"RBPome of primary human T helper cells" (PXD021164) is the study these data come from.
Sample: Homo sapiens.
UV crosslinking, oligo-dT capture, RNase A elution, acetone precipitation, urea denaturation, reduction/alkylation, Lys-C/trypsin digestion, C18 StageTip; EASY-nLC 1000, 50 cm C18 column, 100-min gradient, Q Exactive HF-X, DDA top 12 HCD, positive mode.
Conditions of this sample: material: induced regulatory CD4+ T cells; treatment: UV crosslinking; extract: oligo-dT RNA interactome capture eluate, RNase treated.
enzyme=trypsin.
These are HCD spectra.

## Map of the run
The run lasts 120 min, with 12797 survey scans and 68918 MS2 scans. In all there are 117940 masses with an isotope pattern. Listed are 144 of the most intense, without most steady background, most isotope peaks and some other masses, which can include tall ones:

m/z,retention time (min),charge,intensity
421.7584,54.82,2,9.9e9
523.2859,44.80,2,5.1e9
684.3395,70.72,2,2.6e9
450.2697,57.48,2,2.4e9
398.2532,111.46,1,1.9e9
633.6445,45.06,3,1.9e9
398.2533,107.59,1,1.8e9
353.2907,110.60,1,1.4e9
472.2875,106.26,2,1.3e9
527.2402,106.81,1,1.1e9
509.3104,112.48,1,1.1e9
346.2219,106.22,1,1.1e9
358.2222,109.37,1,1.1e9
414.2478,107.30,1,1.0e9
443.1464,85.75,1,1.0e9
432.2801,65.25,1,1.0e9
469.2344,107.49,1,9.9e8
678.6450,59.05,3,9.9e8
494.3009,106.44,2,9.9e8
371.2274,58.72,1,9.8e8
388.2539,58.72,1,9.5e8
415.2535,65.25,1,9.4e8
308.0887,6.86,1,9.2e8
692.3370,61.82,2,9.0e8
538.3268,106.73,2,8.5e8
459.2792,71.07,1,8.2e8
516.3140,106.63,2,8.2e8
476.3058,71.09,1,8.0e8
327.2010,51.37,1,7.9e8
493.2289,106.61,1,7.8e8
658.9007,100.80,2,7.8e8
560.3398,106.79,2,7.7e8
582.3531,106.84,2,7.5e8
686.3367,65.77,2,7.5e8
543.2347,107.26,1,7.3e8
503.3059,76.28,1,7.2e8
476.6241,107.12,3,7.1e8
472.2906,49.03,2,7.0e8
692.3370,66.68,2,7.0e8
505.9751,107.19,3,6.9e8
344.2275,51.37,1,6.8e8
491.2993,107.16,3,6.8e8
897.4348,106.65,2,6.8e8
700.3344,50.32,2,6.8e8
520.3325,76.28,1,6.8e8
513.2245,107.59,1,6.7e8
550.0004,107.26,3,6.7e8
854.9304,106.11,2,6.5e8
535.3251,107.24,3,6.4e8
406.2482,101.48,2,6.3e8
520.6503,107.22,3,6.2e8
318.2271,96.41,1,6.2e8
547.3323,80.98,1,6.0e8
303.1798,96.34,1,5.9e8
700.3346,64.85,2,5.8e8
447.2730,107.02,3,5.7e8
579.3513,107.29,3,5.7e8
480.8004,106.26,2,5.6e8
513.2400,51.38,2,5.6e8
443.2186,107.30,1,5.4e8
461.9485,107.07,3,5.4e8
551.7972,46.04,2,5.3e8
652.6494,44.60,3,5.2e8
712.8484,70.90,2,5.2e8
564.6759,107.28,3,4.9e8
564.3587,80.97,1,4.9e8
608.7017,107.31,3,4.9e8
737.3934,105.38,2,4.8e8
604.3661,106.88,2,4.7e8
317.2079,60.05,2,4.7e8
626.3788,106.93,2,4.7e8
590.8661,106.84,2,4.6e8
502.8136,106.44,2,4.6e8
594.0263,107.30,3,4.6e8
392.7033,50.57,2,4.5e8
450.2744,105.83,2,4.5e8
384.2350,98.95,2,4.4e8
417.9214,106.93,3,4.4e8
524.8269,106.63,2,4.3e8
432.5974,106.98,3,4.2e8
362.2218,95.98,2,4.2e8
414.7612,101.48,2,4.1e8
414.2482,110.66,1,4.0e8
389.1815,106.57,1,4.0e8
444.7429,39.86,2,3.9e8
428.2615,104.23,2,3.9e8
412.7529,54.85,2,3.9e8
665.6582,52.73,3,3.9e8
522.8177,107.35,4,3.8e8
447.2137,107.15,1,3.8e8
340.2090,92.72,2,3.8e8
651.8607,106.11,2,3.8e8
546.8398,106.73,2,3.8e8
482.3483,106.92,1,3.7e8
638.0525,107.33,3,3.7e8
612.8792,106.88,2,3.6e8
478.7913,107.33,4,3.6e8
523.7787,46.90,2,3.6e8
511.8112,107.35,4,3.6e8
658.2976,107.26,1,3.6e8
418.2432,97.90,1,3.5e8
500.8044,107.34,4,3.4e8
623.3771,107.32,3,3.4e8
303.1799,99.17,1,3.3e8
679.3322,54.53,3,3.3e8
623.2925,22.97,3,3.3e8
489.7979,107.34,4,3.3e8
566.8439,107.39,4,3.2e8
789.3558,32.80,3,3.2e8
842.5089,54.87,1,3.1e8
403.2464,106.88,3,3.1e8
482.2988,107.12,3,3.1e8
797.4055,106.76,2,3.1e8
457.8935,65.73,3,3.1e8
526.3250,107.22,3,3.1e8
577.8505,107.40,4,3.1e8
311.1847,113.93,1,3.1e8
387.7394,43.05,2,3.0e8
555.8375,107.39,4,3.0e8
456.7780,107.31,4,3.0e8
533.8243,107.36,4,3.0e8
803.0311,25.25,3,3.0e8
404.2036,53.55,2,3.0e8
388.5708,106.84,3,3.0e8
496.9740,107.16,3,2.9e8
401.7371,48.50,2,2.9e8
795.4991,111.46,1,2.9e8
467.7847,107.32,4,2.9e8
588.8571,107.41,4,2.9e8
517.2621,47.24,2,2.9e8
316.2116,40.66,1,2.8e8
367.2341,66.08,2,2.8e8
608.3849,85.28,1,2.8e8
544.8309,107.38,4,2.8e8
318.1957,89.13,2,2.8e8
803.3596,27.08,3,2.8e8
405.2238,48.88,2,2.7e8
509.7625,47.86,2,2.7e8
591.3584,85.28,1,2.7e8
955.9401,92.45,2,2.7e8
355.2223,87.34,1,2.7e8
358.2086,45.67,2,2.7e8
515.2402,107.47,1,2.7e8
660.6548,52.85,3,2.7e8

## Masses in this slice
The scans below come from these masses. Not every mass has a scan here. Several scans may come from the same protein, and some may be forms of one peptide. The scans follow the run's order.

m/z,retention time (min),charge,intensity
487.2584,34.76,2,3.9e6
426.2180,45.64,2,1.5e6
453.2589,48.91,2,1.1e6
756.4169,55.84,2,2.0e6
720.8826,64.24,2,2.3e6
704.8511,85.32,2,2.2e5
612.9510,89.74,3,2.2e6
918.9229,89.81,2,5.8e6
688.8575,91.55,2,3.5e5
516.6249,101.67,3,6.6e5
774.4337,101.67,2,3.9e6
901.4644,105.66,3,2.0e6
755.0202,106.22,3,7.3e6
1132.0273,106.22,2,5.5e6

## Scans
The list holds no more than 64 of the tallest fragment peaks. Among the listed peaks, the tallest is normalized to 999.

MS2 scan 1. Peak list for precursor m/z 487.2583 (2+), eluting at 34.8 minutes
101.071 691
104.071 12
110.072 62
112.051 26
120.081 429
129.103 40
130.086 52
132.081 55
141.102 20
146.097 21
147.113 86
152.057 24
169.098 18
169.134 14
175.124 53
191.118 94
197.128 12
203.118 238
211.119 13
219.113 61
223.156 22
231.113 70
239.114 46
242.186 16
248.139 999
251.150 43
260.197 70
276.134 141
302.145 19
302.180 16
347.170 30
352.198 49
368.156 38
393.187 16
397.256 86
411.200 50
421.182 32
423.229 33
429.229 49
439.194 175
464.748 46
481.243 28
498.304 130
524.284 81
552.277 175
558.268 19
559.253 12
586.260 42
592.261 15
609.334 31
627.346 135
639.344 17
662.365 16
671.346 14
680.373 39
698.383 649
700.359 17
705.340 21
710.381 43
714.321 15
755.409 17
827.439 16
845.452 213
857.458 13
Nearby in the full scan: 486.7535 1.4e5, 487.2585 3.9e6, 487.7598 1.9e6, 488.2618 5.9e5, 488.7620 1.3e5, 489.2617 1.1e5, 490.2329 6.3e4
Peaks accounted for: y1 +K = 147.113, y2 +I = 260.197, y3 +H = 397.256, y4 +T = 498.304, y5 +E = 627.346, y6 +A = 698.383, y7 +F = 845.452, y7^2+ = 423.229, b2 +[+57.0215]-AF = 276.134, b3 +A = 347.170, b6 +ETH = 714.321, y1-H2O = 129.103, y1-NH3 = 130.086, y2-H2O = 242.186, y5-H2O = 609.334, y6-H2O = 680.373, y7-H2O = 827.439, b5-H2O = 559.253, a1 = 101.071, a2 = 248.139, int(FA-CO) = 191.118, int(TH-CO) = 211.119, int(FA) = 219.113, int(HI-CO) = 223.156, int(TH) = 239.114, int(HI) = 251.150, int(THI) = 352.198, int(ETH) = 368.156, int(AETH) = 439.194, int(ETHI) = 481.243, imm(H) = 110.072, imm(F) = 120.081
Hits:
* [+57.0215]-AFAETHIK (85%)
* other (15%)

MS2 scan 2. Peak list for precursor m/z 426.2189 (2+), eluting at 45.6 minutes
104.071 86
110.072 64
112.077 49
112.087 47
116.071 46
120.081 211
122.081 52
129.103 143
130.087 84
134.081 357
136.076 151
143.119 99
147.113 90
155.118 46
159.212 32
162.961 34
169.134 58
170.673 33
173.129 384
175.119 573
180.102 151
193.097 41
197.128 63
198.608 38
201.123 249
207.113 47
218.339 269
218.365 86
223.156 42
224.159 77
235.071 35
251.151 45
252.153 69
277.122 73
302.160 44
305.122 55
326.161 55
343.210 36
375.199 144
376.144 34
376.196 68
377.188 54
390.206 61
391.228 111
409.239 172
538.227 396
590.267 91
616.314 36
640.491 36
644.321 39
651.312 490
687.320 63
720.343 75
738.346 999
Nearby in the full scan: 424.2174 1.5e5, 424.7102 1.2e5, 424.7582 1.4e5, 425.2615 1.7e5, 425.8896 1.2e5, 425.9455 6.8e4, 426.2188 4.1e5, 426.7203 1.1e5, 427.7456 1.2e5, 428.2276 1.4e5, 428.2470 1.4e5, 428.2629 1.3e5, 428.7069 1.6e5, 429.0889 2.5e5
Peaks accounted for: y1 +R = 175.119, y3 +AE = 375.199, y4 +M[+31.9898] = 538.227, y5 +I = 651.312, y5^2+ = 326.161, y6 +S = 738.346, b2 +IS = 201.123, a2 = 173.129, int(IM[+31.9898]) = 277.122, imm(R-NH3) = 112.087
Hits:
* ISIM[+31.9898]AER (90%)

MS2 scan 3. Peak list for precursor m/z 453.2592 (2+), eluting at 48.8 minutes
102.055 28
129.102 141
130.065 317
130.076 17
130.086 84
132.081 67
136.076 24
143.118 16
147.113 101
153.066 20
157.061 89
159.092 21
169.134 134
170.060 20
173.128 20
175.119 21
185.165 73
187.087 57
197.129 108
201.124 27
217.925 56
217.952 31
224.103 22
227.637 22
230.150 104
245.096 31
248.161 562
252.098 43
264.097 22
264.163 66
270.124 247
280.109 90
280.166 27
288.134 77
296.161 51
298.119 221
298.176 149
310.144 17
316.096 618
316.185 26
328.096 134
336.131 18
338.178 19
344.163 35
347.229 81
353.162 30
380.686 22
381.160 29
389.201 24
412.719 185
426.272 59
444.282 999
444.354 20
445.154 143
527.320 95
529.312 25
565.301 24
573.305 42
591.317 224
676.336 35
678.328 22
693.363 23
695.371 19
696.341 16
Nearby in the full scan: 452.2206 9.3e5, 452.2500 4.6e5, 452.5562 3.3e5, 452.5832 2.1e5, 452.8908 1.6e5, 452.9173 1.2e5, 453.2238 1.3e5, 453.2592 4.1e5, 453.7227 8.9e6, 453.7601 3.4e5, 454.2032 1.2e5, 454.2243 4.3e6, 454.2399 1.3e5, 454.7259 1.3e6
Peaks accounted for: y1 +K = 147.113, y2 +M[+31.9898] = 310.144, y5 +ALA = 565.301, y6 +Q = 693.363, y1-H2O = 129.102, y1-NH3 = 130.086, y6-NH3 = 676.336, a2 = 185.165
Hits:
* VIQALAM[+31.9898]K (40%)
* other (60%)

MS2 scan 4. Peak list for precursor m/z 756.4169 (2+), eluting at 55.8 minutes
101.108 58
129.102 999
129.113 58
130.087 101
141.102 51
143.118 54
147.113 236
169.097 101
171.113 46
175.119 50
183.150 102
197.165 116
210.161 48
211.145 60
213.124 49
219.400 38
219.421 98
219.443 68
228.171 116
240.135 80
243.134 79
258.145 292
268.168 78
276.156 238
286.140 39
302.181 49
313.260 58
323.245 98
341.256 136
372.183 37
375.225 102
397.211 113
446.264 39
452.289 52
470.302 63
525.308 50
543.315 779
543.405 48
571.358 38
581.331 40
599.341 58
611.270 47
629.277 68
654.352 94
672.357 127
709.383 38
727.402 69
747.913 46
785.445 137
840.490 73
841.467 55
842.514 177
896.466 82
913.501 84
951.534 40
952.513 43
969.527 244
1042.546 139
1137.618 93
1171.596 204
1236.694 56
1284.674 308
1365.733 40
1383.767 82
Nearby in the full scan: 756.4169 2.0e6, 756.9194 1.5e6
Peaks accounted for: y1 +K = 147.113, y2 +E = 276.156, y3 +V = 375.225, y4 +A = 446.264, y5 +P = 543.315, y6 +E = 672.357, y7 +L = 785.445, y8 +Q = 913.501, y9 +E = 1042.546, y10 +E = 1171.596, y11 +I = 1284.674, b2 +KV = 228.171, b3 +I = 341.256, b4 +E = 470.302, b5 +E = 599.341, b6 +Q = 727.402, b7 +L = 840.490, b8 +E = 969.527, b10 +PA = 1137.618, b11 +V = 1236.694, b12 +E = 1365.733, y1-H2O = 129.102, y1-NH3 = 130.087, y2-H2O = 258.145, y5-H2O = 525.308, y6-H2O = 654.352, y8-NH3 = 896.466, b2-H2O = 210.161, b2-NH3 = 211.145, b3-H2O = 323.245, b4-H2O = 452.289, b5-H2O = 581.331, b6-H2O = 709.383, b8-NH3 = 952.513, a1 = 101.108, a3 = 313.260, p-NH3^2+ = 747.913, int(PA-CO) = 141.102, int(AV-CO) = 143.118, int(PA) = 169.097, int(AV) = 171.113, int(IE) = 243.134, int(PAV) = 268.168, int(EPAV) = 397.211
Hits:
* KVIEEQLEPAVEK (99%)

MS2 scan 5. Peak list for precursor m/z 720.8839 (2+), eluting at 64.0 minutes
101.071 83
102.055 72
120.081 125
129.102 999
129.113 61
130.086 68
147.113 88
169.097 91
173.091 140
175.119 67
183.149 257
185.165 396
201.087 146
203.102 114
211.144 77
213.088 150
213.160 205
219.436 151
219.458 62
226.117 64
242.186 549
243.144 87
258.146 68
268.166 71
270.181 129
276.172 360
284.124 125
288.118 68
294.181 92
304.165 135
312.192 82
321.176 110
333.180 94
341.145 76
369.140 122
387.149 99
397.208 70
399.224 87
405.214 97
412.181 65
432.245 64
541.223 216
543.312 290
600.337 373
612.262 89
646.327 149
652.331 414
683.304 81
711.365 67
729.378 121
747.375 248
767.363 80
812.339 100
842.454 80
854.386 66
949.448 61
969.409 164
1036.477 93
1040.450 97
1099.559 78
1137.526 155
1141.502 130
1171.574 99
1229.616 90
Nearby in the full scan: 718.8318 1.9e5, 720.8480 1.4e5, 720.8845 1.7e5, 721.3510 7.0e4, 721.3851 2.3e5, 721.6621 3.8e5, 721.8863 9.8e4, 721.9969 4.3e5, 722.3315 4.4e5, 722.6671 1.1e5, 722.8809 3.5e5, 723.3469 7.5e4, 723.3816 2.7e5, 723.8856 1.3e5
Peaks accounted for: y1 +K = 147.113, y2 +E[+57.0215] = 333.180, y3 +V = 432.245, y5 +PA = 600.337, y6 +E = 729.378, y7 +L = 842.454, y9 +EQ = 1099.559, b2 +VI = 213.160, y1-H2O = 129.102, y1-NH3 = 130.086, y6-H2O = 711.365, a2 = 185.165, imm(Q) = 101.071, imm(E) = 102.055
Hits:
* VIEEQLEPAVE[+57.0215]K (85%)
* other (15%)

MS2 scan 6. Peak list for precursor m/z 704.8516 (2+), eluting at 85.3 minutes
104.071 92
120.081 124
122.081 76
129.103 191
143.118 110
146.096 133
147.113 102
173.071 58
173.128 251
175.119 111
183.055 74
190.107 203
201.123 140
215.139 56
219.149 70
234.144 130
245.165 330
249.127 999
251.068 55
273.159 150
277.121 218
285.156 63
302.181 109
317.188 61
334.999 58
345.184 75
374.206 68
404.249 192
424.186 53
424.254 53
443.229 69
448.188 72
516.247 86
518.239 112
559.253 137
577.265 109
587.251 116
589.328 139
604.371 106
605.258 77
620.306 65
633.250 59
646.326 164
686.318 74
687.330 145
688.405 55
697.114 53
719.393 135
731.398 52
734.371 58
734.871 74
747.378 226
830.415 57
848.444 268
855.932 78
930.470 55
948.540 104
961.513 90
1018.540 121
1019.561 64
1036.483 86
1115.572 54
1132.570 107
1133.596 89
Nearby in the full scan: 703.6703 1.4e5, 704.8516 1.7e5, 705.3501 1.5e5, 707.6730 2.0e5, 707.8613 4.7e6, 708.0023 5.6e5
Peaks accounted for: y1 +K = 147.113, y2 +S = 234.144, y4 +GL = 404.249, y6 +SI = 604.371, y7 +D = 719.393, y8 +E = 848.444, y9 +L = 961.513, y10 +G = 1018.540, y11 +N = 1132.570, b2 +M[+31.9898]L = 277.121, b4 +NG = 448.188, y1-H2O = 129.103, y8-H2O = 830.415, y11-NH3 = 1115.572, a2 = 249.127, int(LNG) = 285.156
Hits:
* M[+31.9898]LNGLEDSIGLSK (85%)
* other (15%)

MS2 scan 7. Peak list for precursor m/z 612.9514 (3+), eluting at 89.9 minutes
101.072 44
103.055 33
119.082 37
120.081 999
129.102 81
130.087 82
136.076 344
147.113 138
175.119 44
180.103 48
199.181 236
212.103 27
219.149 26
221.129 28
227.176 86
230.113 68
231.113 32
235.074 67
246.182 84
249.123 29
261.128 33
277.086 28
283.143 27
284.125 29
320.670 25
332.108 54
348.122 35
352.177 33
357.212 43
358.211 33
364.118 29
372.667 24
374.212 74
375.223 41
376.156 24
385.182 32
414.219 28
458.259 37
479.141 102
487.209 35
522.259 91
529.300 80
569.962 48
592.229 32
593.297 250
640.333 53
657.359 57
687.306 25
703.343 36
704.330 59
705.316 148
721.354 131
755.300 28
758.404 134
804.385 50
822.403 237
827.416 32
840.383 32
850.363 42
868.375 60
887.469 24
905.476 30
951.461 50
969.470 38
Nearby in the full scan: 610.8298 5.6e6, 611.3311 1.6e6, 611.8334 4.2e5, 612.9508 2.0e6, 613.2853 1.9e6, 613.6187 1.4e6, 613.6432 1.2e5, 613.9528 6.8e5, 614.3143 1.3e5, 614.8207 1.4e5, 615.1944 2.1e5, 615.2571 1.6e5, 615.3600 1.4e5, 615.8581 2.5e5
Peaks accounted for: y1 +K = 147.113, y2 +V = 246.182, y3 +E = 375.223, y4 +M[+15.9949] = 522.259, y5 +A = 593.297, y6 +Q = 721.354, y7 +T = 822.403, y8 +F = 969.470, b2 +LL = 227.176, b3 +M[+15.9949] = 374.212, b6 +SED = 705.316, b7 +Y = 868.375, y1-H2O = 129.102, y1-NH3 = 130.087, y3-H2O = 357.212, y4-CH4SO = 458.259, y5-CH4SO = 529.300, y6-CH4SO = 657.359, y6-H2O = 703.343, y6-NH3 = 704.330, y6-H2O^2+ = 352.177, y7-CH4SO = 758.404, y7-H2O = 804.385, y8-CH4SO = 905.476, y8-H2O = 951.461, b6-H2O = 687.306, b7-H2O = 850.363, a2 = 199.181, a7 = 840.383, int(TQ-H2O) = 212.103, int(FT-CO) = 221.129, int(TQ) = 230.113, int(FT-H2O) = 231.113, int(M[+15.9949]S) = 235.074, int(FT) = 249.123, int(LM[+15.9949]) = 261.128, int(M[+15.9949]E) = 277.086, int(SED) = 332.108, int(AM[+15.9949]E) = 348.122, int(M[+15.9949]SE) = 364.118, int(M[+15.9949]EV) = 376.156, int(M[+15.9949]SED) = 479.141, imm(Q) = 101.072, imm(F) = 120.081, imm(Y) = 136.076
Hits:
* LLM[+15.9949]SEDYFTQAM[+15.9949]EVK (99%)

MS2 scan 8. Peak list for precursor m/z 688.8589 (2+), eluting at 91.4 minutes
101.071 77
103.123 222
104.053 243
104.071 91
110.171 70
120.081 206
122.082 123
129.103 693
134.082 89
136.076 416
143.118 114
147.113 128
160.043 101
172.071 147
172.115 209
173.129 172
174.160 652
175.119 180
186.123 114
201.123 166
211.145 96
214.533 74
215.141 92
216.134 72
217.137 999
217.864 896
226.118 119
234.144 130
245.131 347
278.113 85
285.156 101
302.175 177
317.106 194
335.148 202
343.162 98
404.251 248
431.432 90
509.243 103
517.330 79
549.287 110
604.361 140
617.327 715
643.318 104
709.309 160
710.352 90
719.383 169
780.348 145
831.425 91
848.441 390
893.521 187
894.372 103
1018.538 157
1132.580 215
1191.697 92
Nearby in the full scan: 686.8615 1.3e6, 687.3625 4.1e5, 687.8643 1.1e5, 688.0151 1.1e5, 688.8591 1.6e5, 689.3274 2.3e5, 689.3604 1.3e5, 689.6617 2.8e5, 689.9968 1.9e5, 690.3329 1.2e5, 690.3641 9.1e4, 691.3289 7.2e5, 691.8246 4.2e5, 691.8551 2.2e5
Compared with scan 6, the neutral mass is about 31.99 Da lighter. The peaks in common include scan 6's y1, y2, y4, y6, y7, y8, y10 and y11. Moved by the same mass: scan 6's b2 to 245.131.
Peaks accounted for: y1 +K = 147.113, y2 +S = 234.144, y4 +GL = 404.251, y5 +I = 517.330, y6 +S = 604.361, y7 +D = 719.383, y8 +E = 848.441, y10 +GL = 1018.538, y11 +N = 1132.580, b2 +ML = 245.131, y1-H2O = 129.103, y2-H2O = 216.134, a2 = 217.137, int(LNG) = 285.156, imm(M) = 104.053
Hits:
* MLNGLEDSIGLSK (99%)

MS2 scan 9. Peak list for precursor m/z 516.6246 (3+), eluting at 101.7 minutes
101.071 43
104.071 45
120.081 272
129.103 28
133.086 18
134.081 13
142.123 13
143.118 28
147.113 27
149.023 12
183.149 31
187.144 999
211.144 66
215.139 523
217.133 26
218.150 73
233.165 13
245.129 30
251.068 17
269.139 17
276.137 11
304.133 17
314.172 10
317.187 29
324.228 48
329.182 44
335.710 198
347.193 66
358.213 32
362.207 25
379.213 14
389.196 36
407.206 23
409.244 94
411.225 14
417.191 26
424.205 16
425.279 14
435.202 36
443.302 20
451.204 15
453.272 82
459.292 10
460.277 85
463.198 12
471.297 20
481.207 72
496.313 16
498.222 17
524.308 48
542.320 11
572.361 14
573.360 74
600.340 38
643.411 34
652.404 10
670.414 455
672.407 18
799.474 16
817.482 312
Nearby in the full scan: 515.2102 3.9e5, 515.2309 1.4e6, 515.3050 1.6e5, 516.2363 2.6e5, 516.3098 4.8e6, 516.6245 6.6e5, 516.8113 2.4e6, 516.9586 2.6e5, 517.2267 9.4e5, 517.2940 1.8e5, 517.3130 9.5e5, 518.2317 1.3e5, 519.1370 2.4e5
Peaks accounted for: y1 +K = 147.113, y4 +AQI = 459.292, y6 +AL = 643.411, y12^2+ = 672.407, b2 +[+57.0215]-M[+15.9949]V = 304.133, b3 +F = 451.204, y1-H2O = 129.103, a2 = 276.137, imm(Q) = 101.071, imm(F) = 120.081
Hits:
* [+57.0215]-M[+15.9949]VFINNIALAQIK (40%)
* other (60%)

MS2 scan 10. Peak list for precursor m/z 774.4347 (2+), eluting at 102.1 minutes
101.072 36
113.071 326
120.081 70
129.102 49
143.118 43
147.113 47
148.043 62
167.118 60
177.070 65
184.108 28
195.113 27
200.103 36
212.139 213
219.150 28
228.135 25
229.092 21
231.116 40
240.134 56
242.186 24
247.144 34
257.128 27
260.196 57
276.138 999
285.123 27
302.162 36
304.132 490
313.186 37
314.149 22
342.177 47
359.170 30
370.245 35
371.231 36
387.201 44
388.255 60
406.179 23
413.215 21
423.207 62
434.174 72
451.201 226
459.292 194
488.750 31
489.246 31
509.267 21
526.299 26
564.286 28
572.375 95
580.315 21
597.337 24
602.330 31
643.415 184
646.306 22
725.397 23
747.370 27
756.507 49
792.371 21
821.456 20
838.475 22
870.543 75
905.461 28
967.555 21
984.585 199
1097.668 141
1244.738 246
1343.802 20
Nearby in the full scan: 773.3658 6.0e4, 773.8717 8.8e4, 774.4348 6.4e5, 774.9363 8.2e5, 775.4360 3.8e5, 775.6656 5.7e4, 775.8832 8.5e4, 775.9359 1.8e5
Peaks accounted for: y1 +K = 147.113, y2 +I = 260.196, y3 +Q = 388.255, y4 +A = 459.292, y5 +L = 572.375, y6 +A = 643.415, y8 +NI = 870.543, y9 +N = 984.585, y10 +I = 1097.668, y11 +F = 1244.738, y12 +V = 1343.802, b2 +[+57.0215]-M[+15.9949]V = 304.132, b3 +F = 451.201, b4 +I = 564.286, b6 +NN = 792.371, b7 +I = 905.461, y1-H2O = 129.102, y2-H2O = 242.186, y3-H2O = 370.245, y3-NH3 = 371.231, y9-NH3 = 967.555, b2-CH4SO = 240.134, b3-CH4SO = 387.201, a1 = 177.070, a2 = 276.138, a3 = 423.207, int(AQ) = 200.103, int(VF-CO) = 219.150, int(IN) = 228.135, int(NN) = 229.092, int(VF) = 247.144, int(LAQ) = 313.186, int(INN) = 342.177, int(NNIA) = 413.215, int(FINN) = 489.246, imm(Q) = 101.072, imm(F) = 120.081
Hits:
* [+57.0215]-M[+15.9949]VFINNIALAQIK (85%)
* other (15%)

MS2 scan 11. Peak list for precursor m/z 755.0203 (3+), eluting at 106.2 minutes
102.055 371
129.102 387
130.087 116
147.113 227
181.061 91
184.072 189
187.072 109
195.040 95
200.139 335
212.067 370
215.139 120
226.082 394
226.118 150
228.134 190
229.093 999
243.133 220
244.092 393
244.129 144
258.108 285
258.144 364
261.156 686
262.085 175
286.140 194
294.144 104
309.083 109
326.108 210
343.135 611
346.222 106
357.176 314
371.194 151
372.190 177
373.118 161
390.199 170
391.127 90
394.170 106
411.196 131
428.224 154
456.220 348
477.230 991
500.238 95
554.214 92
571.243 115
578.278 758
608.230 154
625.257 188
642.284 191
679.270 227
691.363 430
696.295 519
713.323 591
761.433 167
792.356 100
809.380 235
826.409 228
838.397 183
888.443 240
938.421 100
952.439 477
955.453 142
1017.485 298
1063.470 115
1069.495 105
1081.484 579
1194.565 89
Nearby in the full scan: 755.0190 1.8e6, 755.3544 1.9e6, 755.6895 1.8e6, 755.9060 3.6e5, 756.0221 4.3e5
Peaks accounted for: y1 +K = 147.113, y2 +N = 261.156, y3 +E = 390.199, y4 +S = 477.230, y5 +T = 578.278, y6 +L = 691.363, y7 +M[+15.9949] = 838.397, y8 +N = 952.439, y9 +E = 1081.484, y10 +I = 1194.565, b2 +NN = 229.093, b3 +N = 343.135, b4 +I = 456.220, b5 +D = 571.243, b6 +A = 642.284, b7 +A = 713.323, b8 +I = 826.409, b9 +E = 955.453, b10 +N = 1069.495, y1-H2O = 129.102, y1-NH3 = 130.087, y2-NH3 = 244.129, y3-H2O = 372.190, y8-CH4SO = 888.443, y9-CH4SO = 1017.485, y9-H2O = 1063.470, b2-NH3 = 212.067, b3-NH3 = 326.108, b6-NH3 = 625.257, b7-NH3 = 696.295, b8-NH3 = 809.380, b9-NH3 = 938.421, a4 = 428.224, int(DA) = 187.072, int(NI-CO) = 200.139, int(LT) = 215.139, int(EN-H2O) = 226.082, int(NI) = 228.134, int(IE) = 243.133, int(EN) = 244.092, int(DAA) = 258.108, int(NM[+15.9949]) = 262.085, int(IEN) = 357.176, int(IDAA) = 371.194, int(ENM[+15.9949]-H2O) = 373.118, int(ENM[+15.9949]) = 391.127, imm(E) = 102.055
Hits:
* NNNIDAAIENIENM[+15.9949]LTSENK (99%)

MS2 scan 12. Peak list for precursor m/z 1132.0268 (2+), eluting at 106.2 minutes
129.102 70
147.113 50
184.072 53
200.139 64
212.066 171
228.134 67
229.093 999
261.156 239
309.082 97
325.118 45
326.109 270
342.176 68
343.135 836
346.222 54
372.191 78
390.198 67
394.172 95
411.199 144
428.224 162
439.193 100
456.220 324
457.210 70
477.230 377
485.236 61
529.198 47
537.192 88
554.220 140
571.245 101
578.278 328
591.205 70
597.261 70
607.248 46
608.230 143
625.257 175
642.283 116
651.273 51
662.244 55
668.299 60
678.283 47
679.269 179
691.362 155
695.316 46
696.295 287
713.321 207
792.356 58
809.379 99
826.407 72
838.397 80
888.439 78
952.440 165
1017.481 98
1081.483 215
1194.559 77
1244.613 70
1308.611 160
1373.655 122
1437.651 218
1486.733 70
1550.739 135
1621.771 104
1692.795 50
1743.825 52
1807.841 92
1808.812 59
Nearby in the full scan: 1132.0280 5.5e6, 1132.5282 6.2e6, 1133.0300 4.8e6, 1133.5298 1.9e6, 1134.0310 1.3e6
The same neutral mass as scan 11, at another charge and at about the same time. Recurring here: that scan's y3, y4, y5, y6, y7, y8, y9 and y10.
Peaks accounted for: y1 +K = 147.113, y2 +N = 261.156, y3 +E = 390.198, y4 +S = 477.230, y5 +T = 578.278, y6 +L = 691.362, y7 +M[+15.9949] = 838.397, y8 +N = 952.440, y9 +E = 1081.483, y10 +I = 1194.559, y11 +N = 1308.611, y12 +E = 1437.651, y13 +I = 1550.739, y14 +A = 1621.771, y16 +DA = 1807.841, b2 +NN = 229.093, b3 +N = 343.135, b4 +I = 456.220, b5 +D = 571.245, b6 +A = 642.283, b7 +A = 713.321, b8 +I = 826.407, y1-H2O = 129.102, y3-H2O = 372.191, y8-CH4SO = 888.439, y9-CH4SO = 1017.481, y11-CH4SO = 1244.613, y12-CH4SO = 1373.655, y13-CH4SO = 1486.733, b2-NH3 = 212.066, b3-NH3 = 326.109, b4-NH3 = 439.193, b5-NH3 = 554.220, b6-NH3 = 625.257, b7-H2O = 695.316, b7-NH3 = 696.295, b8-NH3 = 809.379, a4 = 428.224, int(NI-CO) = 200.139, int(NI) = 228.134, int(NNI) = 342.176
Hits:
* NNNIDAAIENIENM[+15.9949]LTSENK (99%)

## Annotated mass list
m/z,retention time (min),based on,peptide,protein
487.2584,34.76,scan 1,[+57.0215]-AFAETHIK,LRPPRC
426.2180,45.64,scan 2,ISIM[+31.9898]AER,LRPPRC
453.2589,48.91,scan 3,VIQALAM[+31.9898]K (only a guess),"LRPPRC, if the peptide is right"
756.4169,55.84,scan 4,KVIEEQLEPAVEK,LRPPRC
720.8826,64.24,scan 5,VIEEQLEPAVE[+57.0215]K,LRPPRC
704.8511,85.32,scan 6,M[+31.9898]LNGLEDSIGLSK,LRPPRC
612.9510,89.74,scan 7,LLM[+15.9949]SEDYFTQAM[+15.9949]EVK,LRPPRC
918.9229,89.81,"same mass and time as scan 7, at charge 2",LLM[+15.9949]SEDYFTQAM[+15.9949]EVK,LRPPRC
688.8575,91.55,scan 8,MLNGLEDSIGLSK,LRPPRC
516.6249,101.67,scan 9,[+57.0215]-M[+15.9949]VFINNIALAQIK (only a guess),"LRPPRC, if the peptide is right"
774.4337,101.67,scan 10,[+57.0215]-M[+15.9949]VFINNIALAQIK,LRPPRC
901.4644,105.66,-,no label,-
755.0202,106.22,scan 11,NNNIDAAIENIENM[+15.9949]LTSENK,LRPPRC
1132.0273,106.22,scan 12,NNNIDAAIENIENM[+15.9949]LTSENK,LRPPRC

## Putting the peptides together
- Scans 1, 2, 4, 5, 6, 7, 8, 10, 11 and 12: 8 peptides of Leucine-rich PPR motif-containing protein, mitochondrial (LRPPRC, P42704). These scans cover residues 1076-1098, 1164-1209 and 1224-1243 of its 1394 residues. Scans 3 and 9 may belong here too.